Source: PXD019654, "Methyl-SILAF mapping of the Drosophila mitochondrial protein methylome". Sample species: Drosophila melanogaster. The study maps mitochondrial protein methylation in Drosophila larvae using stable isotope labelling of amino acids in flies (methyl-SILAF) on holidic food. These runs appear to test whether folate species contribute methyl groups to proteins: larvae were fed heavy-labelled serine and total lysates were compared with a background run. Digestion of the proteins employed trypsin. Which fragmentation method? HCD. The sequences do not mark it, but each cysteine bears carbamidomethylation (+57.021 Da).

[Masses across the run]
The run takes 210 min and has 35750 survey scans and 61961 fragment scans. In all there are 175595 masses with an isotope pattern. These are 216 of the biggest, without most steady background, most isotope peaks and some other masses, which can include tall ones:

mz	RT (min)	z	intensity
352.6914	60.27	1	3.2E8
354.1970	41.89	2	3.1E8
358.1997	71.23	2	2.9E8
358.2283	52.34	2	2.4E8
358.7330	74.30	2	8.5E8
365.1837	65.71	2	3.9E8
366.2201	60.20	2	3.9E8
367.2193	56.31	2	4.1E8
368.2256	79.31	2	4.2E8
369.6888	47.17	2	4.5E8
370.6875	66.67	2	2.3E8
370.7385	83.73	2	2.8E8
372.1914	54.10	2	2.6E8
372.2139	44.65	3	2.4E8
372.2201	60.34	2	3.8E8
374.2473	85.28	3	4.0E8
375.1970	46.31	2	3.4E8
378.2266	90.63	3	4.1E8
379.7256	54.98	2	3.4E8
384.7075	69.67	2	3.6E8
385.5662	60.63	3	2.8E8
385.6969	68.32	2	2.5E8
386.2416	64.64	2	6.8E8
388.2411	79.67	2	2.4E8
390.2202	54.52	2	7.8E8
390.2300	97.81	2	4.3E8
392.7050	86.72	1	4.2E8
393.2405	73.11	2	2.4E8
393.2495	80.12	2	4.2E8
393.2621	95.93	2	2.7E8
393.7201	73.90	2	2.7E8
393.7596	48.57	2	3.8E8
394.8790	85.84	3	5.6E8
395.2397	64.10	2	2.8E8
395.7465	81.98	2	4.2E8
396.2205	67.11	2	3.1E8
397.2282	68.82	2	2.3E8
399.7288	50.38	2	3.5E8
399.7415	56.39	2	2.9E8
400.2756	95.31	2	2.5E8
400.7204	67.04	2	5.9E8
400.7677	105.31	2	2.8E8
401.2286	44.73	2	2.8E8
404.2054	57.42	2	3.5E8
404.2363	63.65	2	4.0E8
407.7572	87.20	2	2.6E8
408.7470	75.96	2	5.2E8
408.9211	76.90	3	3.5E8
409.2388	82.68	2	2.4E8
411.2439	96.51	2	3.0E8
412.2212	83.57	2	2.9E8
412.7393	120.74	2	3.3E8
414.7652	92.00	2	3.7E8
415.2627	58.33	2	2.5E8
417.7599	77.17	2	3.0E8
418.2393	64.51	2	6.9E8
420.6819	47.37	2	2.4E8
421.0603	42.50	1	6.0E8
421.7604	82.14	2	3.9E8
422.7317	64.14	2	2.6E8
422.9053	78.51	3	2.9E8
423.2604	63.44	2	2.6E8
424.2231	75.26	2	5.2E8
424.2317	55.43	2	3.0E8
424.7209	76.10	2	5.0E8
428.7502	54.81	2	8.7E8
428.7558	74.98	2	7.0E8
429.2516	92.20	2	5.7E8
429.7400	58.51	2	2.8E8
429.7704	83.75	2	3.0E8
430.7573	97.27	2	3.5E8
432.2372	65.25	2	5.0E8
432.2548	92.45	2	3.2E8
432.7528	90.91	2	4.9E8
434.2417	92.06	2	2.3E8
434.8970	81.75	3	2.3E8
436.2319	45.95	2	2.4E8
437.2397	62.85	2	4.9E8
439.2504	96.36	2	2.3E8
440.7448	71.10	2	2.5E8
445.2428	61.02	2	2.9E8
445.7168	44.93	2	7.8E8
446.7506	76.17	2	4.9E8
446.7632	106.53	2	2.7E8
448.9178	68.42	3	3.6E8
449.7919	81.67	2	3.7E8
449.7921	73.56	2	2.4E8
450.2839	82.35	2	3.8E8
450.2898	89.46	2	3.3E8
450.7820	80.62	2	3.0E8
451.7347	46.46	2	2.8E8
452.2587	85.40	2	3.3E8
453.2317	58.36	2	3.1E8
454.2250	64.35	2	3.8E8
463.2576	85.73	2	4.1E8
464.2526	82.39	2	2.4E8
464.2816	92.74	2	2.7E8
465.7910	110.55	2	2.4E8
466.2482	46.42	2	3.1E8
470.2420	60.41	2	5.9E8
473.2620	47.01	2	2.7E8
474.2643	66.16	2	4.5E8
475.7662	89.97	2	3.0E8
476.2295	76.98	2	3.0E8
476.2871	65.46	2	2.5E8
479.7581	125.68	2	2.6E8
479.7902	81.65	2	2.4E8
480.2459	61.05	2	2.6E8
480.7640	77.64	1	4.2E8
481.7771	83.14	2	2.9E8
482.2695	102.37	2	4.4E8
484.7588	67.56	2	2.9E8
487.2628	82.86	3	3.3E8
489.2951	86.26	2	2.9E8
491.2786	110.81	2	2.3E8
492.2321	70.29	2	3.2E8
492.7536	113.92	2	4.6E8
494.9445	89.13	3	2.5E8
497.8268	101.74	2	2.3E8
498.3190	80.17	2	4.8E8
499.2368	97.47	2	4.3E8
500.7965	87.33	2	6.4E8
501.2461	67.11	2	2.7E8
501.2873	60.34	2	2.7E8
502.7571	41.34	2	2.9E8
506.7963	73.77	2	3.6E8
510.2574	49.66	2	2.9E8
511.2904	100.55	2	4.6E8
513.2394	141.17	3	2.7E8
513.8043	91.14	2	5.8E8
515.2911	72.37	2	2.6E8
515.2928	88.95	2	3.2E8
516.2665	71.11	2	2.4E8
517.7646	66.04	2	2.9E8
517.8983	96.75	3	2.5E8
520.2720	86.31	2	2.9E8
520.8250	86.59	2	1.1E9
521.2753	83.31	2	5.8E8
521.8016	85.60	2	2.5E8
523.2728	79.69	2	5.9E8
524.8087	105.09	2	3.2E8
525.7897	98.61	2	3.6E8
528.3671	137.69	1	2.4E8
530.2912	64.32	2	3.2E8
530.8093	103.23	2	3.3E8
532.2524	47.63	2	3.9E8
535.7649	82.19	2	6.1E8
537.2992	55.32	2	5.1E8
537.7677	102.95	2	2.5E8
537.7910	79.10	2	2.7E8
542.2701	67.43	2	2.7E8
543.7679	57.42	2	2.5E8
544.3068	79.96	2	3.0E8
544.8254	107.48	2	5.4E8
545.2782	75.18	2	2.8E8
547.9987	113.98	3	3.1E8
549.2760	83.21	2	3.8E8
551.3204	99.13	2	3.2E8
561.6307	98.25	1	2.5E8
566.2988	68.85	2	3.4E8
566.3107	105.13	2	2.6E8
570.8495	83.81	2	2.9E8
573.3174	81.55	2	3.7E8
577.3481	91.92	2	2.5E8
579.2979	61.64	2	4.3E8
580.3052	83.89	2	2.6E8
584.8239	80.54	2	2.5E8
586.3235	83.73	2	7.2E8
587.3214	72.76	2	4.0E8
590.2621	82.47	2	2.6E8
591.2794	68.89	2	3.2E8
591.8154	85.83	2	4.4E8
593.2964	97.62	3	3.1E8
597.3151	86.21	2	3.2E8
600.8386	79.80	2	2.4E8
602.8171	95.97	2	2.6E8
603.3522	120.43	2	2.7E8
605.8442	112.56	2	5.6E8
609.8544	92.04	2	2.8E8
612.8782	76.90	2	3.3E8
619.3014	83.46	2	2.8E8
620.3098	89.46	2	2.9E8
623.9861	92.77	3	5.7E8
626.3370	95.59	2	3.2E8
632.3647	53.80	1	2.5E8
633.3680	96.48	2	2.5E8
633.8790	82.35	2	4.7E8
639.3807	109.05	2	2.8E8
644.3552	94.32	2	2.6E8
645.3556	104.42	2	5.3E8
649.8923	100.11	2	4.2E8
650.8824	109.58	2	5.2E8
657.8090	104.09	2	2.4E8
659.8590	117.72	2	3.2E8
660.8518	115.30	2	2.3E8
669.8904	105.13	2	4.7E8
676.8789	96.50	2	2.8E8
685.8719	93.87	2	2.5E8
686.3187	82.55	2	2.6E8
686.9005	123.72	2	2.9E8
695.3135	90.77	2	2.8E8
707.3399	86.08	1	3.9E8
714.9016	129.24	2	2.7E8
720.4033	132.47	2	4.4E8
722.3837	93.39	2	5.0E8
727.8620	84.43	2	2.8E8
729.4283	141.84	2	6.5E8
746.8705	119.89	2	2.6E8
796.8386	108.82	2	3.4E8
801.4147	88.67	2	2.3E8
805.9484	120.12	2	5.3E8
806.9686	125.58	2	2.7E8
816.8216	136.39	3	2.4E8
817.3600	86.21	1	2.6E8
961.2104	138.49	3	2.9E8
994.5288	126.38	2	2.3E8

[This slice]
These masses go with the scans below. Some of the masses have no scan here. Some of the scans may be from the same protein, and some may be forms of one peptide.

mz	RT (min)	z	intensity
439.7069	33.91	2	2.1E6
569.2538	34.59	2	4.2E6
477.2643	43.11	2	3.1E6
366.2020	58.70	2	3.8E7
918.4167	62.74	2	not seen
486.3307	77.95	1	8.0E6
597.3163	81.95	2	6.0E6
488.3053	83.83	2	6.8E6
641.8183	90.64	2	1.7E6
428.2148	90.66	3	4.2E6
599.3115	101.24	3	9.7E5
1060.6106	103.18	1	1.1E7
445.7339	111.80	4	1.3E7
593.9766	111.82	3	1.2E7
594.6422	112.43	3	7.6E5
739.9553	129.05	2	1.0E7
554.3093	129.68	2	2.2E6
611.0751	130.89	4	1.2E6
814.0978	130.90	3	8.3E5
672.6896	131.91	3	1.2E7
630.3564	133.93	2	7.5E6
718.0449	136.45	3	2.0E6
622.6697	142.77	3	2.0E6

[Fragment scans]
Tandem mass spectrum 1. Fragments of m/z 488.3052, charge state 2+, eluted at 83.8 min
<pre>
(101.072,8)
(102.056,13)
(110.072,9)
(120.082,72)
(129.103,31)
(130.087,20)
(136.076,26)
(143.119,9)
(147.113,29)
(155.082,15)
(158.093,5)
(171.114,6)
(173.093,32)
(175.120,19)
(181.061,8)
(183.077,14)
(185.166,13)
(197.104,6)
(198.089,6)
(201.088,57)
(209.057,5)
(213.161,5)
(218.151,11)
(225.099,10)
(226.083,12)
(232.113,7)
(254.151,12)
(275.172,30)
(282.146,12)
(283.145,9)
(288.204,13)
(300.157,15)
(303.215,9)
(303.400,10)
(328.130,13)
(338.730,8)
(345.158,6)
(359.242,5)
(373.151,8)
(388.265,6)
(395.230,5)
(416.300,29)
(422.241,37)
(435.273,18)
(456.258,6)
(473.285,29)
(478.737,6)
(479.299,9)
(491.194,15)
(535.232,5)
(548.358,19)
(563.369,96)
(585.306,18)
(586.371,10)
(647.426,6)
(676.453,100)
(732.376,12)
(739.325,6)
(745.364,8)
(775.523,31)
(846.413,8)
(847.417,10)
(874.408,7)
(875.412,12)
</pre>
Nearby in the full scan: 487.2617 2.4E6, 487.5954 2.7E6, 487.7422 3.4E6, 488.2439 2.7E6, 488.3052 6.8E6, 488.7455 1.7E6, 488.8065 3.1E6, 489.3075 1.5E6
First choice: EAVLFLRK
Match probability: 99%
Marked peaks:
<pre>
(101.072,8) [n/a]
(102.056,13) [a1+]
(110.072,9) [n/a]
(120.082,72) [immonium F]
(129.103,31) [y1-H2O+]
(130.087,20) [y1-NH3+]
(136.076,26) [n/a]
(143.119,9) [AV-CO internal]
(147.113,29) [y1+]
(155.082,15) [n/a]
(158.093,5) [n/a]
(171.114,6) [AV internal]
(173.093,32) [a2+]
(175.120,19) [n/a]
(181.061,8) [n/a]
(183.077,14) [b2-H2O+]
(185.166,13) [VL-CO internal]
(197.104,6) [n/a]
(198.089,6) [n/a]
(201.088,57) [b2+]
(209.057,5) [n/a]
(213.161,5) [VL internal]
(218.151,11) [n/a]
(225.099,10) [n/a]
(226.083,12) [n/a]
(232.113,7) [n/a]
(254.151,12) [n/a]
(275.172,30) [n/a]
(282.146,12) [b3-H2O+]
(283.145,9) [n/a]
(288.204,13) [n/a]
(300.157,15) [b3+]
(303.215,9) [y2+]
(303.400,10) [n/a]
(328.130,13) [n/a]
(338.730,8) [y5++]
(345.158,6) [n/a]
(359.242,5) [n/a]
(373.151,8) [n/a]
(388.265,6) [y6++]
(395.230,5) [b4-H2O+]
(416.300,29) [y3+]
(422.241,37) [n/a]
(435.273,18) [n/a]
(456.258,6) [n/a]
(473.285,29) [n/a]
(478.737,6) [n/a]
(479.299,9) [prec-H2O++]
(491.194,15) [n/a]
(535.232,5) [n/a]
(548.358,19) [n/a]
(563.369,96) [y4+]
(585.306,18) [n/a]
(586.371,10) [n/a]
(647.426,6) [n/a]
(676.453,100) [y5+]
(732.376,12) [n/a]
(739.325,6) [n/a]
(745.364,8) [n/a]
(775.523,31) [y6+]
(846.413,8) [n/a]
(847.417,10) [n/a]
(874.408,7) [n/a]
(875.412,12) [n/a]
</pre>
Likely co-fragmented peptide: FREPTNEINALR (3+), giving 175.12 -> y1+, 288.20 -> y2+, 359.24 -> y3+, 473.29 -> y4+, 586.37 -> y5+, 745.36 -> b6+, 874.41 -> b7+

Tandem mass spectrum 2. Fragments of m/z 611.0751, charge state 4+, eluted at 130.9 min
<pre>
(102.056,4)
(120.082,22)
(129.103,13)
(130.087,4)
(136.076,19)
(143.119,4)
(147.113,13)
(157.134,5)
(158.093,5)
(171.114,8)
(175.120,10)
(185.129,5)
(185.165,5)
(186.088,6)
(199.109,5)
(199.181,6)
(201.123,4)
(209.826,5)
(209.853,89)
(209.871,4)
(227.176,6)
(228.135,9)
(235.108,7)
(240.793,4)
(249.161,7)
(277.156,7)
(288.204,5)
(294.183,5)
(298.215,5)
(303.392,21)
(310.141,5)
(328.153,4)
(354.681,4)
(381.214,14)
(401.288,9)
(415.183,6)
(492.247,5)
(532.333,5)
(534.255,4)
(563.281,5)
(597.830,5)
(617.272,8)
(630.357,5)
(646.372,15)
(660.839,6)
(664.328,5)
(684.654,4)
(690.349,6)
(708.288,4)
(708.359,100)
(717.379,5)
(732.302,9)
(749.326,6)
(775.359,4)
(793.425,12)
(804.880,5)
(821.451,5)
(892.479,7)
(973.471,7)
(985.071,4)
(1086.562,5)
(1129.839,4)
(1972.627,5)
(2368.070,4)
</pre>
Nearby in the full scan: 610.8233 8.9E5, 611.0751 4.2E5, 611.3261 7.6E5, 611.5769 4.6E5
First choice: MRDVDDKIIYALNALPTESFK as its M+2 isotope
Match probability: 98%
Marked peaks:
<pre>
(102.056,4) [immonium E]
(120.082,22) [immonium F]
(129.103,13) [y1-H2O+]
(130.087,4) [y1-NH3+]
(136.076,19) [immonium Y]
(143.119,4) [n/a]
(147.113,13) [y1+]
(157.134,5) [AL-CO internal]
(158.093,5) [NA-CO internal]
(171.114,8) [PT-CO internal]
(175.120,10) [n/a]
(185.129,5) [AL internal]
(185.165,5) [n/a]
(186.088,6) [NA internal]
(199.109,5) [PT internal]
(199.181,6) [II-CO internal]
(201.123,4) [n/a]
(209.826,5) [n/a]
(209.853,89) [n/a]
(209.871,4) [n/a]
(227.176,6) [II internal]
(228.135,9) [LN internal]
(235.108,7) [YA internal]
(240.793,4) [n/a]
(249.161,7) [n/a]
(277.156,7) [y2-NH3+]
(288.204,5) [n/a]
(294.183,5) [y2+]
(298.215,5) [n/a]
(303.392,21) [n/a]
(310.141,5) [PTE-H2O internal]
(328.153,4) [PTE internal]
(354.681,4) [y6++]
(381.214,14) [y3+]
(401.288,9) [n/a]
(415.183,6) [PTES internal]
(492.247,5) [y4-H2O+]
(532.333,5) [n/a]
(534.255,4) [n/a]
(563.281,5) [n/a]
(597.830,5) [n/a]
(617.272,8) [b5+]
(630.357,5) [n/a]
(646.372,15) [n/a]
(660.839,6) [b11++]
(664.328,5) [n/a]
(684.654,4) [n/a]
(690.349,6) [y6-H2O+]
(708.288,4) [n/a]
(708.359,100) [y6+]
(717.379,5) [b12++]
(732.302,9) [b6+]
(749.326,6) [n/a]
(775.359,4) [n/a]
(793.425,12) [n/a]
(804.880,5) [n/a]
(821.451,5) [y7+]
(892.479,7) [y8+]
(973.471,7) [b8+]
(985.071,4) [n/a]
(1086.562,5) [b9+]
(1129.839,4) [n/a]
(1972.627,5) [n/a]
(2368.070,4) [n/a]
</pre>

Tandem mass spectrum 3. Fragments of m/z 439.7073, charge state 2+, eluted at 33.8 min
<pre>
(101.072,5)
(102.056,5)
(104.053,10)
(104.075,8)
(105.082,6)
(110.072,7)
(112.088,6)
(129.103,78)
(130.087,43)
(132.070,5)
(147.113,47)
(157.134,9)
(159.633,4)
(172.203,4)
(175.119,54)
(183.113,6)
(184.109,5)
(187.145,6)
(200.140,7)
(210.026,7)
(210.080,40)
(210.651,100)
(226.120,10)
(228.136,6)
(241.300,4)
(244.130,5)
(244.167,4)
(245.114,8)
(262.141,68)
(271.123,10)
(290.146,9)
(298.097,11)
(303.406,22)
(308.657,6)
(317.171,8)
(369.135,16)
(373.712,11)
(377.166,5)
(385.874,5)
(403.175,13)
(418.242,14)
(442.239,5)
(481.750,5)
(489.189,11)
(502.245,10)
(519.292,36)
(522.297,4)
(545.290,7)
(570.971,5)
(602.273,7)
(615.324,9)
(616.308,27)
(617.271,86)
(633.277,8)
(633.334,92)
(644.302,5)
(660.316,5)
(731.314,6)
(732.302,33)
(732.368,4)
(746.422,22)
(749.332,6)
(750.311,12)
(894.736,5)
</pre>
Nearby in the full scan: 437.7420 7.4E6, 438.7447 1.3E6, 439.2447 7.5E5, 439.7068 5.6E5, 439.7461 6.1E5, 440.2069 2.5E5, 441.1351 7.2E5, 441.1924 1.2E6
First choice: MRDVDDK
Match probability: 55%
Close rivals: none of these (prob. 45%)
Marked peaks:
<pre>
(101.072,5) [n/a]
(102.056,5) [n/a]
(104.053,10) [immonium M]
(104.075,8) [n/a]
(105.082,6) [n/a]
(110.072,7) [n/a]
(112.088,6) [immonium R-NH3]
(129.103,78) [y1-H2O+]
(130.087,43) [y1-NH3+]
(132.070,5) [n/a]
(147.113,47) [y1+]
(157.134,9) [n/a]
(159.633,4) [n/a]
(172.203,4) [n/a]
(175.119,54) [n/a]
(183.113,6) [n/a]
(184.109,5) [n/a]
(187.145,6) [n/a]
(200.140,7) [n/a]
(210.026,7) [n/a]
(210.080,40) [n/a]
(210.651,100) [n/a]
(226.120,10) [n/a]
(228.136,6) [n/a]
(241.300,4) [n/a]
(244.130,5) [y2-H2O+]
(244.167,4) [n/a]
(245.114,8) [y2-NH3+]
(262.141,68) [y2+]
(271.123,10) [b2-NH3+]
(290.146,9) [n/a]
(298.097,11) [n/a]
(303.406,22) [n/a]
(308.657,6) [n/a]
(317.171,8) [n/a]
(369.135,16) [n/a]
(373.712,11) [n/a]
(377.166,5) [y3+]
(385.874,5) [n/a]
(403.175,13) [b3+]
(418.242,14) [n/a]
(442.239,5) [n/a]
(481.750,5) [n/a]
(489.189,11) [n/a]
(502.245,10) [b4+]
(519.292,36) [n/a]
(522.297,4) [n/a]
(545.290,7) [n/a]
(570.971,5) [n/a]
(602.273,7) [n/a]
(615.324,9) [n/a]
(616.308,27) [n/a]
(617.271,86) [b5+]
(633.277,8) [n/a]
(633.334,92) [n/a]
(644.302,5) [n/a]
(660.316,5) [n/a]
(731.314,6) [n/a]
(732.302,33) [b6+]
(732.368,4) [n/a]
(746.422,22) [n/a]
(749.332,6) [n/a]
(750.311,12) [n/a]
(894.736,5) [n/a]
</pre>

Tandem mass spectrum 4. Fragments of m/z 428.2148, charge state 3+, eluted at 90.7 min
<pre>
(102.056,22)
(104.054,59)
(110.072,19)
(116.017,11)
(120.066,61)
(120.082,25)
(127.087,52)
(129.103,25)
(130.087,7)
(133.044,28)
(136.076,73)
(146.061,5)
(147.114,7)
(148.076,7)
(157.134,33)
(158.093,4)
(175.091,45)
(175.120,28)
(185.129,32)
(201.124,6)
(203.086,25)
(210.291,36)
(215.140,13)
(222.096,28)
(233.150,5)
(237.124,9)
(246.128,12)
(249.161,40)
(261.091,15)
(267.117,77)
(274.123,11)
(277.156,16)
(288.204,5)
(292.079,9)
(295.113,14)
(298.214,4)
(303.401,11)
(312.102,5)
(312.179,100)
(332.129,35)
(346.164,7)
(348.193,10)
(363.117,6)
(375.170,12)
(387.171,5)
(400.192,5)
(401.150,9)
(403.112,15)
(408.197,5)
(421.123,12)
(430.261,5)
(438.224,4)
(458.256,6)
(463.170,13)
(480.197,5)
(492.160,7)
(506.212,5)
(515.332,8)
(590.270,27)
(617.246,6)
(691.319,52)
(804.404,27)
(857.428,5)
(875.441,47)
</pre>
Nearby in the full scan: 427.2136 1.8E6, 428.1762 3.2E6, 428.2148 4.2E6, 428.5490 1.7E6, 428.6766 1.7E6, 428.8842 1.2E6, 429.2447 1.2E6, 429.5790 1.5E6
First choice: MYIALTYDHR
Match probability: 99%
Marked peaks:
<pre>
(102.056,22) [n/a]
(104.054,59) [immonium M]
(110.072,19) [immonium H]
(116.017,11) [n/a]
(120.066,61) [n/a]
(120.082,25) [n/a]
(127.087,52) [n/a]
(129.103,25) [n/a]
(130.087,7) [n/a]
(133.044,28) [n/a]
(136.076,73) [immonium Y]
(146.061,5) [n/a]
(147.114,7) [n/a]
(148.076,7) [n/a]
(157.134,33) [IA-CO internal]
(158.093,4) [y1-NH3+]
(175.091,45) [n/a]
(175.120,28) [y1+]
(185.129,32) [IA internal]
(201.124,6) [n/a]
(203.086,25) [n/a]
(210.291,36) [n/a]
(215.140,13) [LT internal]
(222.096,28) [n/a]
(233.150,5) [n/a]
(237.124,9) [n/a]
(246.128,12) [n/a]
(249.161,40) [YI-CO internal]
(261.091,15) [n/a]
(267.117,77) [a2+]
(274.123,11) [n/a]
(277.156,16) [YI internal]
(288.204,5) [n/a]
(292.079,9) [n/a]
(295.113,14) [b2+]
(298.214,4) [IAL internal]
(303.401,11) [n/a]
(312.102,5) [n/a]
(312.179,100) [y2+]
(332.129,35) [n/a]
(346.164,7) [y5++]
(348.193,10) [YIA internal]
(363.117,6) [n/a]
(375.170,12) [n/a]
(387.171,5) [n/a]
(400.192,5) [n/a]
(401.150,9) [n/a]
(403.112,15) [n/a]
(408.197,5) [b3+]
(421.123,12) [n/a]
(430.261,5) [n/a]
(438.224,4) [y7++]
(458.256,6) [n/a]
(463.170,13) [n/a]
(480.197,5) [n/a]
(492.160,7) [n/a]
(506.212,5) [n/a]
(515.332,8) [n/a]
(590.270,27) [y4+]
(617.246,6) [n/a]
(691.319,52) [y5+]
(804.404,27) [y6+]
(857.428,5) [y7-H2O+]
(875.441,47) [y7+]
</pre>

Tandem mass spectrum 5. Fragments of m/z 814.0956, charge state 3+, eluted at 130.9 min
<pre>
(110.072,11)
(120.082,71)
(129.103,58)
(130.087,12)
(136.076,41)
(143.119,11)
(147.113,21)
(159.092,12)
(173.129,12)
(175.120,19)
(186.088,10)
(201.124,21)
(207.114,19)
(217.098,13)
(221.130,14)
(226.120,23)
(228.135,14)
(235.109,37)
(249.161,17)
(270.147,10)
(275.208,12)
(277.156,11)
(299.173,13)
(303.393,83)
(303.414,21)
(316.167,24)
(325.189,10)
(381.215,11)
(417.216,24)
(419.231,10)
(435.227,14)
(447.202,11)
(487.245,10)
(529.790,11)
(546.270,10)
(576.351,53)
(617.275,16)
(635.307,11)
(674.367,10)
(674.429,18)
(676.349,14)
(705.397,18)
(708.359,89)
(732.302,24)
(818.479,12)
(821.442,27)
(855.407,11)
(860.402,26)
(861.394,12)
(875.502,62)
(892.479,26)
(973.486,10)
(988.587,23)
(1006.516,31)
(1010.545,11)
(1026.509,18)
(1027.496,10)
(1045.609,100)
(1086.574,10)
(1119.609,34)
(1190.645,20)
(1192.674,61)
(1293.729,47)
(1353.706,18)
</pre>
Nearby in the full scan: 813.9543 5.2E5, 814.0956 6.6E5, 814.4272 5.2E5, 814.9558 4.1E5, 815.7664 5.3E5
First choice: MRDVDDKIIYALNALPTESFK as its M+1 isotope
Match probability: 99%
Marked peaks:
<pre>
(110.072,11) [n/a]
(120.082,71) [immonium F]
(129.103,58) [y1-H2O+]
(130.087,12) [y1-NH3+]
(136.076,41) [immonium Y]
(143.119,11) [n/a]
(147.113,21) [y1+]
(159.092,12) [n/a]
(173.129,12) [n/a]
(175.120,19) [n/a]
(186.088,10) [n/a]
(201.124,21) [n/a]
(207.114,19) [n/a]
(217.098,13) [n/a]
(221.130,14) [n/a]
(226.120,23) [n/a]
(228.135,14) [n/a]
(235.109,37) [n/a]
(249.161,17) [n/a]
(270.147,10) [n/a]
(275.208,12) [n/a]
(277.156,11) [y2-NH3+]
(299.173,13) [ALN internal]
(303.393,83) [n/a]
(303.414,21) [n/a]
(316.167,24) [n/a]
(325.189,10) [n/a]
(381.215,11) [y3+]
(417.216,24) [n/a]
(419.231,10) [n/a]
(435.227,14) [n/a]
(447.202,11) [n/a]
(487.245,10) [b8++]
(529.790,11) [n/a]
(546.270,10) [n/a]
(576.351,53) [n/a]
(617.275,16) [b5+]
(635.307,11) [n/a]
(674.367,10) [n/a]
(674.429,18) [n/a]
(676.349,14) [n/a]
(705.397,18) [n/a]
(708.359,89) [y6+]
(732.302,24) [b6+]
(818.479,12) [n/a]
(821.442,27) [y7+]
(855.407,11) [n/a]
(860.402,26) [b7+]
(861.394,12) [n/a]
(875.502,62) [n/a]
(892.479,26) [y8+]
(973.486,10) [b8+]
(988.587,23) [n/a]
(1006.516,31) [y9+]
(1010.545,11) [y18-NH3++]
(1026.509,18) [n/a]
(1027.496,10) [n/a]
(1045.609,100) [n/a]
(1086.574,10) [b9+]
(1119.609,34) [y10+]
(1190.645,20) [y11+]
(1192.674,61) [n/a]
(1293.729,47) [n/a]
(1353.706,18) [y12+]
</pre>

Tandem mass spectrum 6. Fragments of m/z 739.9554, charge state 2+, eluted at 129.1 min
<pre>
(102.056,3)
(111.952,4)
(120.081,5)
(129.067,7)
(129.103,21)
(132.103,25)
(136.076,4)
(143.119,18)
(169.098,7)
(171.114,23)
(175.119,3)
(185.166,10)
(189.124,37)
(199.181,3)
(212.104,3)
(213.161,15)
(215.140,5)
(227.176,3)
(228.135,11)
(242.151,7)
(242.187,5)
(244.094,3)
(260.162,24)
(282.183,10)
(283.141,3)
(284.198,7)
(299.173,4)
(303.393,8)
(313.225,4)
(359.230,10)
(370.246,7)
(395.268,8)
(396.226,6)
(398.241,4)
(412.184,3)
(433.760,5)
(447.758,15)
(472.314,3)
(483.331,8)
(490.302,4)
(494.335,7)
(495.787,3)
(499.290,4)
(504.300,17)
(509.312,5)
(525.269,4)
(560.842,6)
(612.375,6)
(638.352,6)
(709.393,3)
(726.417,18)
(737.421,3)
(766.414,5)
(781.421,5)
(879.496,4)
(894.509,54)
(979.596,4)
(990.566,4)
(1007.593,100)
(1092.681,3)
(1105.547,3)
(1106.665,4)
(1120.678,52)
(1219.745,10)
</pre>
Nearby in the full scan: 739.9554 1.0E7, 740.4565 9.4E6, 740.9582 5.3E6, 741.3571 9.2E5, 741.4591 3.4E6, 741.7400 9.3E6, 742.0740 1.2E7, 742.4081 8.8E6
First choice: IKAAVENPAIIVAGL
Match probability: 99%
Marked peaks:
<pre>
(102.056,3) [immonium E]
(111.952,4) [n/a]
(120.081,5) [n/a]
(129.067,7) [AG internal]
(129.103,21) [n/a]
(132.103,25) [y1+]
(136.076,4) [n/a]
(143.119,18) [n/a]
(169.098,7) [PA internal]
(171.114,23) [y2-H2O+]
(175.119,3) [n/a]
(185.166,10) [IV-CO internal]
(189.124,37) [y2+]
(199.181,3) [II-CO internal]
(212.104,3) [NP internal]
(213.161,15) [IV internal]
(215.140,5) [n/a]
(227.176,3) [II internal]
(228.135,11) [VAG internal]
(242.151,7) [y3-H2O+]
(242.187,5) [b2+]
(244.094,3) [EN internal]
(260.162,24) [y3+]
(282.183,10) [PAI internal]
(283.141,3) [NPA internal]
(284.198,7) [IVA internal]
(299.173,4) [n/a]
(303.393,8) [n/a]
(313.225,4) [b3+]
(359.230,10) [y4+]
(370.246,7) [KAAV internal]
(395.268,8) [PAII internal]
(396.226,6) [NPAI internal]
(398.241,4) [n/a]
(412.184,3) [ENPA internal]
(433.760,5) [n/a]
(447.758,15) [b9++]
(472.314,3) [y5+]
(483.331,8) [b5+]
(490.302,4) [n/a]
(494.335,7) [PAIIV internal]
(495.787,3) [b10-NH3++]
(499.290,4) [n/a]
(504.300,17) [b10++]
(509.312,5) [n/a]
(525.269,4) [n/a]
(560.842,6) [b11++]
(612.375,6) [b6+]
(638.352,6) [n/a]
(709.393,3) [b7-NH3+]
(726.417,18) [b7+]
(737.421,3) [n/a]
(766.414,5) [n/a]
(781.421,5) [n/a]
(879.496,4) [n/a]
(894.509,54) [b9+]
(979.596,4) [a10+]
(990.566,4) [b10-NH3+]
(1007.593,100) [b10+]
(1092.681,3) [a11+]
(1105.547,3) [n/a]
(1106.665,4) [n/a]
(1120.678,52) [b11+]
(1219.745,10) [b12+]
</pre>

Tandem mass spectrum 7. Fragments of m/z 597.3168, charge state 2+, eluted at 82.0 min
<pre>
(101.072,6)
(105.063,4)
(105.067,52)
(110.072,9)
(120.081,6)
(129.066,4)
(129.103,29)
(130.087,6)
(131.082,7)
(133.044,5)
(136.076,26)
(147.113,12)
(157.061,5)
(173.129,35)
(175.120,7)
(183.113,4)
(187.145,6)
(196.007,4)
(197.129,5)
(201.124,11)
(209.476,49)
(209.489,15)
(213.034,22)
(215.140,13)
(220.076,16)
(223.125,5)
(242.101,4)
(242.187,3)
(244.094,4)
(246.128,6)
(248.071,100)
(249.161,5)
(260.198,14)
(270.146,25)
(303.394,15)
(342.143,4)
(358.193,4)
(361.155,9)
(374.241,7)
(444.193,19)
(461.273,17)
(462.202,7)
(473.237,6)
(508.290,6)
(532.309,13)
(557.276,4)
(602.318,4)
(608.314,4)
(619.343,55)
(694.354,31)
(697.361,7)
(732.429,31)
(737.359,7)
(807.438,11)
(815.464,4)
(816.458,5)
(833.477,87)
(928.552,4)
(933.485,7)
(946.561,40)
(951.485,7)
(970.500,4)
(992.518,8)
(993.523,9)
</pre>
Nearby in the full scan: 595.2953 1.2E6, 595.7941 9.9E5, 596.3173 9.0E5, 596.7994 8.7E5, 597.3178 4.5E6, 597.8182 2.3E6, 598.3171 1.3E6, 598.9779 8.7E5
First choice: SCITISASNLK
Match probability: 99%
Marked peaks:
<pre>
(101.072,6) [n/a]
(105.063,4) [n/a]
(105.067,52) [n/a]
(110.072,9) [n/a]
(120.081,6) [n/a]
(129.066,4) [n/a]
(129.103,29) [y1-H2O+]
(130.087,6) [y1-NH3+]
(131.082,7) [n/a]
(133.044,5) [immonium C(cam)]
(136.076,26) [n/a]
(147.113,12) [y1+]
(157.061,5) [n/a]
(173.129,35) [IS-CO internal]
(175.120,7) [n/a]
(183.113,4) [IS-H2O internal]
(187.145,6) [IT-CO internal]
(196.007,4) [n/a]
(197.129,5) [IT-H2O internal]
(201.124,11) [IS internal]
(209.476,49) [n/a]
(209.489,15) [n/a]
(213.034,22) [n/a]
(215.140,13) [IT internal]
(220.076,16) [a2+]
(223.125,5) [n/a]
(242.101,4) [n/a]
(242.187,3) [y2-H2O+]
(244.094,4) [n/a]
(246.128,6) [n/a]
(248.071,100) [b2+]
(249.161,5) [n/a]
(260.198,14) [y2+]
(270.146,25) [n/a]
(303.394,15) [n/a]
(342.143,4) [n/a]
(358.193,4) [n/a]
(361.155,9) [b3+]
(374.241,7) [y3+]
(444.193,19) [b4-H2O+]
(461.273,17) [y4+]
(462.202,7) [b4+]
(473.237,6) [n/a]
(508.290,6) [n/a]
(532.309,13) [y5+]
(557.276,4) [b5-H2O+]
(602.318,4) [y6-NH3+]
(608.314,4) [n/a]
(619.343,55) [y6+]
(694.354,31) [n/a]
(697.361,7) [n/a]
(732.429,31) [y7+]
(737.359,7) [n/a]
(807.438,11) [n/a]
(815.464,4) [y8-H2O+]
(816.458,5) [n/a]
(833.477,87) [y8+]
(928.552,4) [y9-H2O+]
(933.485,7) [n/a]
(946.561,40) [y9+]
(951.485,7) [n/a]
(970.500,4) [n/a]
(992.518,8) [n/a]
(993.523,9) [n/a]
</pre>

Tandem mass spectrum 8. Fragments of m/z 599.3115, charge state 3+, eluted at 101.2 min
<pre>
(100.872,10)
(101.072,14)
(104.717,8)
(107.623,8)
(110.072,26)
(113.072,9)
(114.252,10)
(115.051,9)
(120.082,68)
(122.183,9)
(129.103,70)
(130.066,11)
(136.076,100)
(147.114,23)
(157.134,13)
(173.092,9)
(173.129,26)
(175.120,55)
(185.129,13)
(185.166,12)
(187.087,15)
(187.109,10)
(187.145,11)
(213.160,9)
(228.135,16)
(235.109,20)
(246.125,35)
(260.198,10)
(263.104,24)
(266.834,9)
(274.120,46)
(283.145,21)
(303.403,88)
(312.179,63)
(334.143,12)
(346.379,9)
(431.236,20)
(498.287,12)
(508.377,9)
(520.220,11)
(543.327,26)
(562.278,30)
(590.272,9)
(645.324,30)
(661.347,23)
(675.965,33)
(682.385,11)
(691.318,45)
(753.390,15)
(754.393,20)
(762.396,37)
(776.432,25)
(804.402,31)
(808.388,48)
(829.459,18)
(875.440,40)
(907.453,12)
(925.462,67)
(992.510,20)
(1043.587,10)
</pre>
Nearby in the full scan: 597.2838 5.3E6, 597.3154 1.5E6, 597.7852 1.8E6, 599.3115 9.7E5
Against scan 4, this peptide measures about 513.29 Da heavier. The peaks in common include scan 4's y1+, y2+, y4+, y5+, y6+ and y7+. Moved by the same mass: scan 4's b2+ to 808.39 (b6+ here).
First choice: IRPMM(ox)YIALTYDHR
Match probability: 80%
Close rivals: IRPM(ox)MYIALTYDHR (prob. 10%)
The doubt is over which residue is modified.
Marked peaks (top candidate):
<pre>
(100.872,10) [n/a]
(101.072,14) [n/a]
(104.717,8) [n/a]
(107.623,8) [n/a]
(110.072,26) [immonium H]
(113.072,9) [n/a]
(114.252,10) [n/a]
(115.051,9) [n/a]
(120.082,68) [n/a]
(122.183,9) [n/a]
(129.103,70) [n/a]
(130.066,11) [n/a]
(136.076,100) [immonium Y]
(147.114,23) [n/a]
(157.134,13) [n/a]
(173.092,9) [n/a]
(173.129,26) [n/a]
(175.120,55) [y1+]
(185.129,13) [n/a]
(185.166,12) [n/a]
(187.087,15) [n/a]
(187.109,10) [n/a]
(187.145,11) [n/a]
(213.160,9) [n/a]
(228.135,16) [n/a]
(235.109,20) [n/a]
(246.125,35) [n/a]
(260.198,10) [n/a]
(263.104,24) [n/a]
(266.834,9) [n/a]
(274.120,46) [n/a]
(283.145,21) [n/a]
(303.403,88) [n/a]
(312.179,63) [y2+]
(334.143,12) [n/a]
(346.379,9) [n/a]
(431.236,20) [n/a]
(498.287,12) [b4+]
(508.377,9) [n/a]
(520.220,11) [n/a]
(543.327,26) [n/a]
(562.278,30) [n/a]
(590.272,9) [y4+]
(645.324,30) [b5+]
(661.347,23) [n/a]
(675.965,33) [n/a]
(682.385,11) [n/a]
(691.318,45) [y5+]
(753.390,15) [n/a]
(754.393,20) [n/a]
(762.396,37) [n/a]
(776.432,25) [n/a]
(804.402,31) [y6+]
(808.388,48) [b6+]
(829.459,18) [n/a]
(875.440,40) [y7+]
(907.453,12) [n/a]
(925.462,67) [n/a]
(992.510,20) [b8+]
(1043.587,10) [n/a]
</pre>

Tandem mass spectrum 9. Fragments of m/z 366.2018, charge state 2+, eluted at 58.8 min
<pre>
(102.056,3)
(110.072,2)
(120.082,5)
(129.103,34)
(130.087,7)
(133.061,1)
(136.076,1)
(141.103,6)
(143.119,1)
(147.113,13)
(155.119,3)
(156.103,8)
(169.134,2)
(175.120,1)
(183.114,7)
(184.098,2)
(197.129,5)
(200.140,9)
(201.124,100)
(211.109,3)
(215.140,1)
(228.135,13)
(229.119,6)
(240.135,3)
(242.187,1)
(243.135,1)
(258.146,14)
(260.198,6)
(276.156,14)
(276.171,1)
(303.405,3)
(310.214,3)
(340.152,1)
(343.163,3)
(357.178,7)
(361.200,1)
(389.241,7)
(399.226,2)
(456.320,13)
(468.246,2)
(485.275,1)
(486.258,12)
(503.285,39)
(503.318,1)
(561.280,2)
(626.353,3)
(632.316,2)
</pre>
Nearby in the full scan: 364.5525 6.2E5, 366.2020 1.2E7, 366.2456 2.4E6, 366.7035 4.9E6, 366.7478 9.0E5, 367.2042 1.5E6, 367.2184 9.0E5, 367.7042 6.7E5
First choice: VEGADLK
Match probability: 85%
Close rivals: none of these (prob. 15%)
Marked peaks:
<pre>
(102.056,3) [immonium E]
(110.072,2) [n/a]
(120.082,5) [n/a]
(129.103,34) [y1-H2O+]
(130.087,7) [y1-NH3+]
(133.061,1) [n/a]
(136.076,1) [n/a]
(141.103,6) [n/a]
(143.119,1) [n/a]
(147.113,13) [y1+]
(155.119,3) [n/a]
(156.103,8) [n/a]
(169.134,2) [n/a]
(175.120,1) [n/a]
(183.114,7) [n/a]
(184.098,2) [n/a]
(197.129,5) [n/a]
(200.140,9) [n/a]
(201.124,100) [a2+]
(211.109,3) [b2-H2O+]
(215.140,1) [n/a]
(228.135,13) [n/a]
(229.119,6) [b2+]
(240.135,3) [n/a]
(242.187,1) [y2-H2O+]
(243.135,1) [n/a]
(258.146,14) [a3+]
(260.198,6) [y2+]
(276.156,14) [n/a]
(276.171,1) [n/a]
(303.405,3) [n/a]
(310.214,3) [n/a]
(340.152,1) [n/a]
(343.163,3) [n/a]
(357.178,7) [b4+]
(361.200,1) [n/a]
(389.241,7) [n/a]
(399.226,2) [n/a]
(456.320,13) [n/a]
(468.246,2) [n/a]
(485.275,1) [y5-H2O+]
(486.258,12) [y5-NH3+]
(503.285,39) [y5+]
(503.318,1) [n/a]
(561.280,2) [n/a]
(626.353,3) [n/a]
(632.316,2) [n/a]
</pre>

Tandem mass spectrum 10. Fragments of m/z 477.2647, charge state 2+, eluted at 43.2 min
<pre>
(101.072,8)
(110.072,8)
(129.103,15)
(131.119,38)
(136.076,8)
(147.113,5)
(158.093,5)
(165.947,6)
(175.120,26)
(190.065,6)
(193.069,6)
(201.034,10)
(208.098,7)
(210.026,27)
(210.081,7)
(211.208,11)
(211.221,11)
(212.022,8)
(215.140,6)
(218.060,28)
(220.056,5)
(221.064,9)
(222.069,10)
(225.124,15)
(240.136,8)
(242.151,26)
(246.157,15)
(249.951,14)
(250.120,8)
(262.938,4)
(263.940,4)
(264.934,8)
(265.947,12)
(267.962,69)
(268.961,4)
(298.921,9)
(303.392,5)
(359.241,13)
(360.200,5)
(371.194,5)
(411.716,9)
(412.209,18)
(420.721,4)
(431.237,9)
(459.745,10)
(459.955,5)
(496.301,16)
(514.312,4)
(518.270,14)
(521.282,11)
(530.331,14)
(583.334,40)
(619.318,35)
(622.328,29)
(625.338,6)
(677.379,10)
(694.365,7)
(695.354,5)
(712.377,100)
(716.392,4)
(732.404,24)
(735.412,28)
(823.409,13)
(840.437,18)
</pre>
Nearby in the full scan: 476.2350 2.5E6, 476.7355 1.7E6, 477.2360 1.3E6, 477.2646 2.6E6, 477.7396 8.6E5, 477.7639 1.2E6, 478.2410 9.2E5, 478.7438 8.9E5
First choice: LQESHLAR
Match probability: 99%
Marked peaks:
<pre>
(101.072,8) [immonium Q]
(110.072,8) [immonium H]
(129.103,15) [n/a]
(131.119,38) [n/a]
(136.076,8) [n/a]
(147.113,5) [n/a]
(158.093,5) [y1-NH3+]
(165.947,6) [n/a]
(175.120,26) [y1+]
(190.065,6) [n/a]
(193.069,6) [n/a]
(201.034,10) [n/a]
(208.098,7) [n/a]
(210.026,27) [n/a]
(210.081,7) [n/a]
(211.208,11) [n/a]
(211.221,11) [n/a]
(212.022,8) [n/a]
(215.140,6) [n/a]
(218.060,28) [n/a]
(220.056,5) [n/a]
(221.064,9) [n/a]
(222.069,10) [n/a]
(225.124,15) [b2-NH3+]
(240.136,8) [n/a]
(242.151,26) [b2+]
(246.157,15) [y2+]
(249.951,14) [n/a]
(250.120,8) [n/a]
(262.938,4) [n/a]
(263.940,4) [n/a]
(264.934,8) [n/a]
(265.947,12) [n/a]
(267.962,69) [n/a]
(268.961,4) [n/a]
(298.921,9) [n/a]
(303.392,5) [n/a]
(359.241,13) [y3+]
(360.200,5) [n/a]
(371.194,5) [b3+]
(411.716,9) [y7-H2O++]
(412.209,18) [y7-NH3++]
(420.721,4) [y7++]
(431.237,9) [n/a]
(459.745,10) [n/a]
(459.955,5) [n/a]
(496.301,16) [y4+]
(514.312,4) [n/a]
(518.270,14) [n/a]
(521.282,11) [n/a]
(530.331,14) [n/a]
(583.334,40) [y5+]
(619.318,35) [n/a]
(622.328,29) [n/a]
(625.338,6) [n/a]
(677.379,10) [n/a]
(694.365,7) [y6-H2O+]
(695.354,5) [y6-NH3+]
(712.377,100) [y6+]
(716.392,4) [n/a]
(732.404,24) [n/a]
(735.412,28) [n/a]
(823.409,13) [y7-NH3+]
(840.437,18) [y7+]
</pre>

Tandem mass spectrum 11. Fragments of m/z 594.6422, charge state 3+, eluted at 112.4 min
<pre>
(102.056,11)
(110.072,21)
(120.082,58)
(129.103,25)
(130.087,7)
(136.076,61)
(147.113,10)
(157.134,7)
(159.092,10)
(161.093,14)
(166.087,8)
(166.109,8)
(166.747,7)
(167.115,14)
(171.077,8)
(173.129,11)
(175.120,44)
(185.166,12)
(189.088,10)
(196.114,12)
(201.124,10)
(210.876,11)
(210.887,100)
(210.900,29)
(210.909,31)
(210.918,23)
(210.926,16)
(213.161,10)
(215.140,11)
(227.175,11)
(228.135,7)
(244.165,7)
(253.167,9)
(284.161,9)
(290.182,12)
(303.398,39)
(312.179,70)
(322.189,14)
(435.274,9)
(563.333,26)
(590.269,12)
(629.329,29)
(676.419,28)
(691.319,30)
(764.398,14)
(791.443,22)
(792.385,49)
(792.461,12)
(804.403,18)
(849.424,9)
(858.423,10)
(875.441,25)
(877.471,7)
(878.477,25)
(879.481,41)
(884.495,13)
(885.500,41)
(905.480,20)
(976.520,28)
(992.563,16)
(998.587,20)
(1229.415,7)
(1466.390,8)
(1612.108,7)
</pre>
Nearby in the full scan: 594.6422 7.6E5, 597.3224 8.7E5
First choice: IRPMMYIALTYDHR as its M+2 isotope
Match probability: 99%
Marked peaks:
<pre>
(102.056,11) [n/a]
(110.072,21) [immonium H]
(120.082,58) [n/a]
(129.103,25) [n/a]
(130.087,7) [n/a]
(136.076,61) [immonium Y]
(147.113,10) [n/a]
(157.134,7) [n/a]
(159.092,10) [n/a]
(161.093,14) [n/a]
(166.087,8) [n/a]
(166.109,8) [n/a]
(166.747,7) [n/a]
(167.115,14) [n/a]
(171.077,8) [n/a]
(173.129,11) [n/a]
(175.120,44) [y1+]
(185.166,12) [n/a]
(189.088,10) [n/a]
(196.114,12) [n/a]
(201.124,10) [n/a]
(210.876,11) [n/a]
(210.887,100) [n/a]
(210.900,29) [n/a]
(210.909,31) [n/a]
(210.918,23) [n/a]
(210.926,16) [n/a]
(213.161,10) [n/a]
(215.140,11) [n/a]
(227.175,11) [n/a]
(228.135,7) [n/a]
(244.165,7) [n/a]
(253.167,9) [b2-NH3+]
(284.161,9) [n/a]
(290.182,12) [n/a]
(303.398,39) [n/a]
(312.179,70) [y2+]
(322.189,14) [n/a]
(435.274,9) [n/a]
(563.333,26) [n/a]
(590.269,12) [y4+]
(629.329,29) [b5+]
(676.419,28) [n/a]
(691.319,30) [y5+]
(764.398,14) [n/a]
(791.443,22) [n/a]
(792.385,49) [n/a]
(792.461,12) [n/a]
(804.403,18) [y6+]
(849.424,9) [n/a]
(858.423,10) [y7-NH3+]
(875.441,25) [y7+]
(877.471,7) [n/a]
(878.477,25) [n/a]
(879.481,41) [n/a]
(884.495,13) [n/a]
(885.500,41) [n/a]
(905.480,20) [b7+]
(976.520,28) [b8+]
(992.563,16) [n/a]
(998.587,20) [n/a]
(1229.415,7) [n/a]
(1466.390,8) [n/a]
(1612.108,7) [n/a]
</pre>

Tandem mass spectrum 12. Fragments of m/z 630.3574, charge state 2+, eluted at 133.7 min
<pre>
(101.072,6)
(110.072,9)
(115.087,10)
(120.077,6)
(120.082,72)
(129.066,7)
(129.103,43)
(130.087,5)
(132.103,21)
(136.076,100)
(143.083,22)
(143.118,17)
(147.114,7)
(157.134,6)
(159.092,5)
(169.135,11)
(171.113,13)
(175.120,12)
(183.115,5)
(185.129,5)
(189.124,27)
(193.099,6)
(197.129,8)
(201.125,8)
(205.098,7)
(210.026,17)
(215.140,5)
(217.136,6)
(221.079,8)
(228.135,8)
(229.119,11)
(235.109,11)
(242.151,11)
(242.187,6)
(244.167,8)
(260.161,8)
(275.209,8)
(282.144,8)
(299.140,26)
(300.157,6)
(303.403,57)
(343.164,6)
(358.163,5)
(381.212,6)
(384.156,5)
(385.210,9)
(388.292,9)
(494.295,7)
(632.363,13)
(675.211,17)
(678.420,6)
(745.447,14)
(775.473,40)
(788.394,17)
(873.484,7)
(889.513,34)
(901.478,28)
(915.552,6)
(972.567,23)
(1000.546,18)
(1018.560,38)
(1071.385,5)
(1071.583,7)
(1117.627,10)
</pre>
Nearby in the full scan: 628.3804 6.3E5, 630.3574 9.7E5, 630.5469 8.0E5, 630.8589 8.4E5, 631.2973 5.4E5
First choice: unassigned

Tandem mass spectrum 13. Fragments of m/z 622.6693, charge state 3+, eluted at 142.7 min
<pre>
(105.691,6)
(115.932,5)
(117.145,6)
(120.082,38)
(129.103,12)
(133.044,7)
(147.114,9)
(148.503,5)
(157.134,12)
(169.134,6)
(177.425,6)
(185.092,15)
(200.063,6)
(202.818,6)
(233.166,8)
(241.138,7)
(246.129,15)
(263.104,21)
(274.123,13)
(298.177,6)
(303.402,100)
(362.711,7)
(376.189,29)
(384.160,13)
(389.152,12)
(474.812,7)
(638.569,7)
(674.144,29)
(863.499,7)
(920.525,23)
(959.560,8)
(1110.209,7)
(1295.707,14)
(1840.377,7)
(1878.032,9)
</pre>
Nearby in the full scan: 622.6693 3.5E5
First choice: (ac)-AALCLDFLGFQEALKK
Match probability: 90%
Marked peaks:
<pre>
(105.691,6) [n/a]
(115.932,5) [n/a]
(117.145,6) [n/a]
(120.082,38) [immonium F]
(129.103,12) [y1-H2O+]
(133.044,7) [immonium C(cam)]
(147.114,9) [y1+]
(148.503,5) [n/a]
(157.134,12) [n/a]
(169.134,6) [n/a]
(177.425,6) [n/a]
(185.092,15) [b2+]
(200.063,6) [n/a]
(202.818,6) [n/a]
(233.166,8) [n/a]
(241.138,7) [n/a]
(246.129,15) [n/a]
(263.104,21) [n/a]
(274.123,13) [n/a]
(298.177,6) [b3+]
(303.402,100) [n/a]
(362.711,7) [n/a]
(376.189,29) [LDF internal]
(384.160,13) [n/a]
(389.152,12) [CLD internal]
(474.812,7) [n/a]
(638.569,7) [n/a]
(674.144,29) [n/a]
(863.499,7) [y7+]
(920.525,23) [y8+]
(959.560,8) [n/a]
(1110.209,7) [n/a]
(1295.707,14) [y11+]
(1840.377,7) [n/a]
(1878.032,9) [n/a]
</pre>

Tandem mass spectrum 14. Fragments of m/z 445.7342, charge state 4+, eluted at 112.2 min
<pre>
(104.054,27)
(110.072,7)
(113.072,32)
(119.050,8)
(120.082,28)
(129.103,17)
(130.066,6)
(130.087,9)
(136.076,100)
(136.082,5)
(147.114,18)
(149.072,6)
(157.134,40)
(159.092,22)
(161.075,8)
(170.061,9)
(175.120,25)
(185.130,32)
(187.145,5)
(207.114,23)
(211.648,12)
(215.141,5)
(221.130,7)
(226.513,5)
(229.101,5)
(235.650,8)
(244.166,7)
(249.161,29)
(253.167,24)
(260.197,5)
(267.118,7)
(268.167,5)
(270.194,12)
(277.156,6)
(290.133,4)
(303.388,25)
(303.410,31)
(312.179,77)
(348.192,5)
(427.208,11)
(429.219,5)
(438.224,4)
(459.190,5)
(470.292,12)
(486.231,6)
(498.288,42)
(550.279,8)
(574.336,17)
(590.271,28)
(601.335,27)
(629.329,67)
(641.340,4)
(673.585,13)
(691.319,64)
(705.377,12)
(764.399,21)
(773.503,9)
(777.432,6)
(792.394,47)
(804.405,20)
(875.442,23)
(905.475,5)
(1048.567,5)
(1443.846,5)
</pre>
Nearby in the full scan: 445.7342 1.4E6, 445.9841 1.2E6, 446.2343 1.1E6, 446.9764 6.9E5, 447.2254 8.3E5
Compared with scan 4, the neutral mass is about 497.29 Da heavier. Recurring here: scan 4's y1+, y2+, y4+, y5+, y6+, y7+ and y7++. Shifted by that mass: that scan's b2+ to 792.39 (b6+ here), b3+ to 905.48 (b7+ here).
First choice: IRPMMYIALTYDHR
Match probability: 99%
Marked peaks:
<pre>
(104.054,27) [immonium M]
(110.072,7) [immonium H]
(113.072,32) [n/a]
(119.050,8) [n/a]
(120.082,28) [n/a]
(129.103,17) [n/a]
(130.066,6) [n/a]
(130.087,9) [n/a]
(136.076,100) [immonium Y]
(136.082,5) [n/a]
(147.114,18) [n/a]
(149.072,6) [n/a]
(157.134,40) [IA-CO internal]
(159.092,22) [n/a]
(161.075,8) [n/a]
(170.061,9) [n/a]
(175.120,25) [y1+]
(185.130,32) [IA internal]
(187.145,5) [LT-CO internal]
(207.114,23) [n/a]
(211.648,12) [n/a]
(215.141,5) [LT internal]
(221.130,7) [n/a]
(226.513,5) [n/a]
(229.101,5) [PM internal]
(235.650,8) [n/a]
(244.166,7) [n/a]
(249.161,29) [YI-CO internal]
(253.167,24) [b2-NH3+]
(260.197,5) [n/a]
(267.118,7) [n/a]
(268.167,5) [n/a]
(270.194,12) [b2+]
(277.156,6) [YI internal]
(290.133,4) [n/a]
(303.388,25) [n/a]
(303.410,31) [n/a]
(312.179,77) [y2+]
(348.192,5) [YIA internal]
(427.208,11) [y3+]
(429.219,5) [y7-H2O++]
(438.224,4) [y7++]
(459.190,5) [n/a]
(470.292,12) [a4+]
(486.231,6) [n/a]
(498.288,42) [b4+]
(550.279,8) [n/a]
(574.336,17) [n/a]
(590.271,28) [y4+]
(601.335,27) [a5+]
(629.329,67) [b5+]
(641.340,4) [n/a]
(673.585,13) [n/a]
(691.319,64) [y5+]
(705.377,12) [n/a]
(764.399,21) [a6+]
(773.503,9) [n/a]
(777.432,6) [n/a]
(792.394,47) [b6+]
(804.405,20) [y6+]
(875.442,23) [y7+]
(905.475,5) [b7+]
(1048.567,5) [n/a]
(1443.846,5) [n/a]
</pre>

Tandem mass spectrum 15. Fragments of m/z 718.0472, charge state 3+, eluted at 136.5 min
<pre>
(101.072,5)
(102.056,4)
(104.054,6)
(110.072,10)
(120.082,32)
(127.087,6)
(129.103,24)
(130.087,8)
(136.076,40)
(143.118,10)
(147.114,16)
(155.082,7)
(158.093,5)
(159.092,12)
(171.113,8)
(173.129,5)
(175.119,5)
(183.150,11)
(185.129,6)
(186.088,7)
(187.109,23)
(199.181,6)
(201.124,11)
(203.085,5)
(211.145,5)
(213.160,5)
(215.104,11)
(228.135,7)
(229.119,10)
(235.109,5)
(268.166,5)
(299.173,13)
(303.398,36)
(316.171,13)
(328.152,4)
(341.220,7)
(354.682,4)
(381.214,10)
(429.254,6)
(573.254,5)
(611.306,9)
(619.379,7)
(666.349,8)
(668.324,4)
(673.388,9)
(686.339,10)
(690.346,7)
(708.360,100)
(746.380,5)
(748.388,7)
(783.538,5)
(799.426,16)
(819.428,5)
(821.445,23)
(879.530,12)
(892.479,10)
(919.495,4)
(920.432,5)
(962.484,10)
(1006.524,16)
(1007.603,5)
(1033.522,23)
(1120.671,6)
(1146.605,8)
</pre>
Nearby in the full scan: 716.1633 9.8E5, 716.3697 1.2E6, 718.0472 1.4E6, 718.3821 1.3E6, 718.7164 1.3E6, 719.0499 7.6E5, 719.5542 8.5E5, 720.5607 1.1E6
First choice: DVDDKIIYALNALPTESFK
Match probability: 99%
Marked peaks:
<pre>
(101.072,5) [n/a]
(102.056,4) [immonium E]
(104.054,6) [n/a]
(110.072,10) [n/a]
(120.082,32) [immonium F]
(127.087,6) [n/a]
(129.103,24) [y1-H2O+]
(130.087,8) [y1-NH3+]
(136.076,40) [immonium Y]
(143.118,10) [n/a]
(147.114,16) [y1+]
(155.082,7) [n/a]
(158.093,5) [NA-CO internal]
(159.092,12) [n/a]
(171.113,8) [n/a]
(173.129,5) [n/a]
(175.119,5) [n/a]
(183.150,11) [LP-CO internal]
(185.129,6) [AL internal]
(186.088,7) [NA internal]
(187.109,23) [a2+]
(199.181,6) [n/a]
(201.124,11) [n/a]
(203.085,5) [n/a]
(211.145,5) [LP internal]
(213.160,5) [n/a]
(215.104,11) [b2+]
(228.135,7) [LN internal]
(229.119,10) [n/a]
(235.109,5) [YA internal]
(268.166,5) [n/a]
(299.173,13) [ALN internal]
(303.398,36) [n/a]
(316.171,13) [n/a]
(328.152,4) [PTE internal]
(341.220,7) [n/a]
(354.682,4) [y6++]
(381.214,10) [y3+]
(429.254,6) [n/a]
(573.254,5) [b5+]
(611.306,9) [y5+]
(619.379,7) [n/a]
(666.349,8) [b12++]
(668.324,4) [b6-H2O+]
(673.388,9) [n/a]
(686.339,10) [b6+]
(690.346,7) [y6-H2O+]
(708.360,100) [y6+]
(746.380,5) [n/a]
(748.388,7) [n/a]
(783.538,5) [n/a]
(799.426,16) [b7+]
(819.428,5) [n/a]
(821.445,23) [y7+]
(879.530,12) [n/a]
(892.479,10) [y8+]
(919.495,4) [n/a]
(920.432,5) [n/a]
(962.484,10) [b8+]
(1006.524,16) [y9+]
(1007.603,5) [n/a]
(1033.522,23) [b9+]
(1120.671,6) [n/a]
(1146.605,8) [b10+]
</pre>

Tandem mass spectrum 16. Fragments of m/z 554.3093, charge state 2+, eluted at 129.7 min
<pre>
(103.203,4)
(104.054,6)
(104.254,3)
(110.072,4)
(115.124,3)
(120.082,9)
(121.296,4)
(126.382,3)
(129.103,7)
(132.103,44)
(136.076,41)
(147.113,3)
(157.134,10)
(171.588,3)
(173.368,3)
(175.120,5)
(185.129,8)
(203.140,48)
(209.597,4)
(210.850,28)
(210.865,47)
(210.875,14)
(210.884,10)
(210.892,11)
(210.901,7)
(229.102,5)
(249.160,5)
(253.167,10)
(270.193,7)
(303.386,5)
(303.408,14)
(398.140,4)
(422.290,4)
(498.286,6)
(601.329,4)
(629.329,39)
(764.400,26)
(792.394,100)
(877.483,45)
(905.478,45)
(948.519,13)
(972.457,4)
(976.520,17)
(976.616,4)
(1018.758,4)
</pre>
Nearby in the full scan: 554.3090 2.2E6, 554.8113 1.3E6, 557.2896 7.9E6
Compared with scan 14, the neutral mass is about 672.30 Da lighter. Recurring here: scan 14's b2+, b4+, b5+, b6+ and b7+. Shifted by that mass: that scan's y6+ to 132.10 (y1+ here), y7+ to 203.14 (y2+ here).
First choice: IRPMMYIAL
Match probability: 99%
Marked peaks:
<pre>
(103.203,4) [n/a]
(104.054,6) [immonium M]
(104.254,3) [n/a]
(110.072,4) [n/a]
(115.124,3) [n/a]
(120.082,9) [n/a]
(121.296,4) [n/a]
(126.382,3) [n/a]
(129.103,7) [n/a]
(132.103,44) [y1+]
(136.076,41) [immonium Y]
(147.113,3) [n/a]
(157.134,10) [n/a]
(171.588,3) [n/a]
(173.368,3) [n/a]
(175.120,5) [n/a]
(185.129,8) [y2-H2O+]
(203.140,48) [y2+]
(209.597,4) [n/a]
(210.850,28) [n/a]
(210.865,47) [n/a]
(210.875,14) [n/a]
(210.884,10) [n/a]
(210.892,11) [n/a]
(210.901,7) [n/a]
(229.102,5) [PM internal]
(249.160,5) [n/a]
(253.167,10) [b2-NH3+]
(270.193,7) [b2+]
(303.386,5) [n/a]
(303.408,14) [n/a]
(398.140,4) [n/a]
(422.290,4) [n/a]
(498.286,6) [b4+]
(601.329,4) [n/a]
(629.329,39) [b5+]
(764.400,26) [a6+]
(792.394,100) [b6+]
(877.483,45) [a7+]
(905.478,45) [b7+]
(948.519,13) [a8+]
(972.457,4) [n/a]
(976.520,17) [b8+]
(976.616,4) [n/a]
(1018.758,4) [n/a]
</pre>

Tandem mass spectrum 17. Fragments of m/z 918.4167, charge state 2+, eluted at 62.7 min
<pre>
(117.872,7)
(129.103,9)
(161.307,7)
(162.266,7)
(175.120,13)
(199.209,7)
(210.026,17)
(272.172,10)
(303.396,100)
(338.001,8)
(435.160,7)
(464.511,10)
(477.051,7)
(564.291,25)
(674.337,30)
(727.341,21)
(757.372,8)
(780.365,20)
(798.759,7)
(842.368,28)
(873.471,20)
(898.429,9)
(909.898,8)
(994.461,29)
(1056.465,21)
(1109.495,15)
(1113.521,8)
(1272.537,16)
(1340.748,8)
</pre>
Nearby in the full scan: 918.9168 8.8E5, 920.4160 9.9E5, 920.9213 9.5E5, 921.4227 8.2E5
First choice: RETQPDDVDTDNQFR
Match probability: 90%
Marked peaks:
<pre>
(117.872,7) [n/a]
(129.103,9) [n/a]
(161.307,7) [n/a]
(162.266,7) [n/a]
(175.120,13) [y1+]
(199.209,7) [n/a]
(210.026,17) [n/a]
(272.172,10) [n/a]
(303.396,100) [n/a]
(338.001,8) [n/a]
(435.160,7) [n/a]
(464.511,10) [n/a]
(477.051,7) [n/a]
(564.291,25) [y4+]
(674.337,30) [n/a]
(727.341,21) [b6+]
(757.372,8) [n/a]
(780.365,20) [y6+]
(798.759,7) [n/a]
(842.368,28) [b7+]
(873.471,20) [n/a]
(898.429,9) [n/a]
(909.898,8) [prec-NH3++]
(994.461,29) [y8+]
(1056.465,21) [b9+]
(1109.495,15) [y9+]
(1113.521,8) [n/a]
(1272.537,16) [b11+]
(1340.748,8) [n/a]
</pre>

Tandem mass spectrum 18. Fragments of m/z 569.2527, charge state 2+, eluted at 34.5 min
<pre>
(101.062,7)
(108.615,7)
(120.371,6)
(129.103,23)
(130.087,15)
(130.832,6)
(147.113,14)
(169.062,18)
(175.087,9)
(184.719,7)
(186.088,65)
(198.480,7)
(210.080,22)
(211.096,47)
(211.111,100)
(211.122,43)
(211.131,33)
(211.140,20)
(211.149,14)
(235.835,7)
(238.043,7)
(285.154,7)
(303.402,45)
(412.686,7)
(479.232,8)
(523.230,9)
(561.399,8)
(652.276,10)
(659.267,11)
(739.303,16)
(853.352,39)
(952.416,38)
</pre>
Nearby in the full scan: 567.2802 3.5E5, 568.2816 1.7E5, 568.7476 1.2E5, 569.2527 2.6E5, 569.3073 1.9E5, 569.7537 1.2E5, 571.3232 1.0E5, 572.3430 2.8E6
First choice: GQVNSESTCR
Match probability: 99%
Marked peaks:
<pre>
(101.062,7) [n/a]
(108.615,7) [n/a]
(120.371,6) [n/a]
(129.103,23) [n/a]
(130.087,15) [n/a]
(130.832,6) [n/a]
(147.113,14) [n/a]
(169.062,18) [b2-NH3+]
(175.087,9) [n/a]
(184.719,7) [n/a]
(186.088,65) [b2+]
(198.480,7) [n/a]
(210.080,22) [n/a]
(211.096,47) [n/a]
(211.111,100) [n/a]
(211.122,43) [n/a]
(211.131,33) [n/a]
(211.140,20) [n/a]
(211.149,14) [n/a]
(235.835,7) [n/a]
(238.043,7) [n/a]
(285.154,7) [b3+]
(303.402,45) [n/a]
(412.686,7) [n/a]
(479.232,8) [n/a]
(523.230,9) [y4+]
(561.399,8) [n/a]
(652.276,10) [y5+]
(659.267,11) [n/a]
(739.303,16) [y6+]
(853.352,39) [y7+]
(952.416,38) [y8+]
</pre>

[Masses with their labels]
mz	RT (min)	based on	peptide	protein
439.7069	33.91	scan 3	MRDVDDK (uncertain)	Ccdc58, if the peptide is right
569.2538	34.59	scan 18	GQVNSESTCR	Ccdc58
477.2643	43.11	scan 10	LQESHLAR	Ccdc58
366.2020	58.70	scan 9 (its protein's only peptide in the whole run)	VEGADLK	CdGAPr (rests on one peptide)
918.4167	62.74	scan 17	RETQPDDVDTDNQFR	Ccdc58
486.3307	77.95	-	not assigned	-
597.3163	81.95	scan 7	SCITISASNLK	Ccdc58
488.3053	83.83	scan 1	EAVLFLRK	Dlst
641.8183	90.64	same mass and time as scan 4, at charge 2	MYIALTYDHR	Dlst
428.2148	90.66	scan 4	MYIALTYDHR	Dlst
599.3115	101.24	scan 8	IRPMM(ox)YIALTYDHR (site uncertain)	Dlst
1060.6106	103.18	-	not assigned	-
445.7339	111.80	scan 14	IRPMMYIALTYDHR	Dlst
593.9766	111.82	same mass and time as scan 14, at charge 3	IRPMMYIALTYDHR	Dlst
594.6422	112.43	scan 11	IRPMMYIALTYDHR as its M+2 isotope	Dlst
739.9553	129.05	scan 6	IKAAVENPAIIVAGL	Dlst
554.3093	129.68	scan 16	IRPMMYIAL	Dlst
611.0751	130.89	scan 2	MRDVDDKIIYALNALPTESFK as its M+2 isotope	Ccdc58
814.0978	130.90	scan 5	MRDVDDKIIYALNALPTESFK as its M+1 isotope	Ccdc58
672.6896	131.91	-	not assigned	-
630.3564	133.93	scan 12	not assigned	-
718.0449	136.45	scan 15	DVDDKIIYALNALPTESFK	Ccdc58
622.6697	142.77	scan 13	(ac)-AALCLDFLGFQEALKK	Ccdc58

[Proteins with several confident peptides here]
- Scans 1, 4, 6, 8, 11, 14 and 16: 5 peptides of Dihydrolipoyllysine-residue succinyltransferase component of 2-oxoglutarate dehydrogenase complex, mitochondrial (Dlst, Q9VGQ1). These scans cover residues 427-440 and 446-468 of its 468 residues.
- Scans 2, 5, 7, 10, 13, 15, 17 and 18: 7 peptides of Protein MIX23 (Ccdc58, Q9VW41). These scans cover residues 2-48, 54-61, 67-77 and 83-97 of its 136 residues. Scan 3 may belong here too.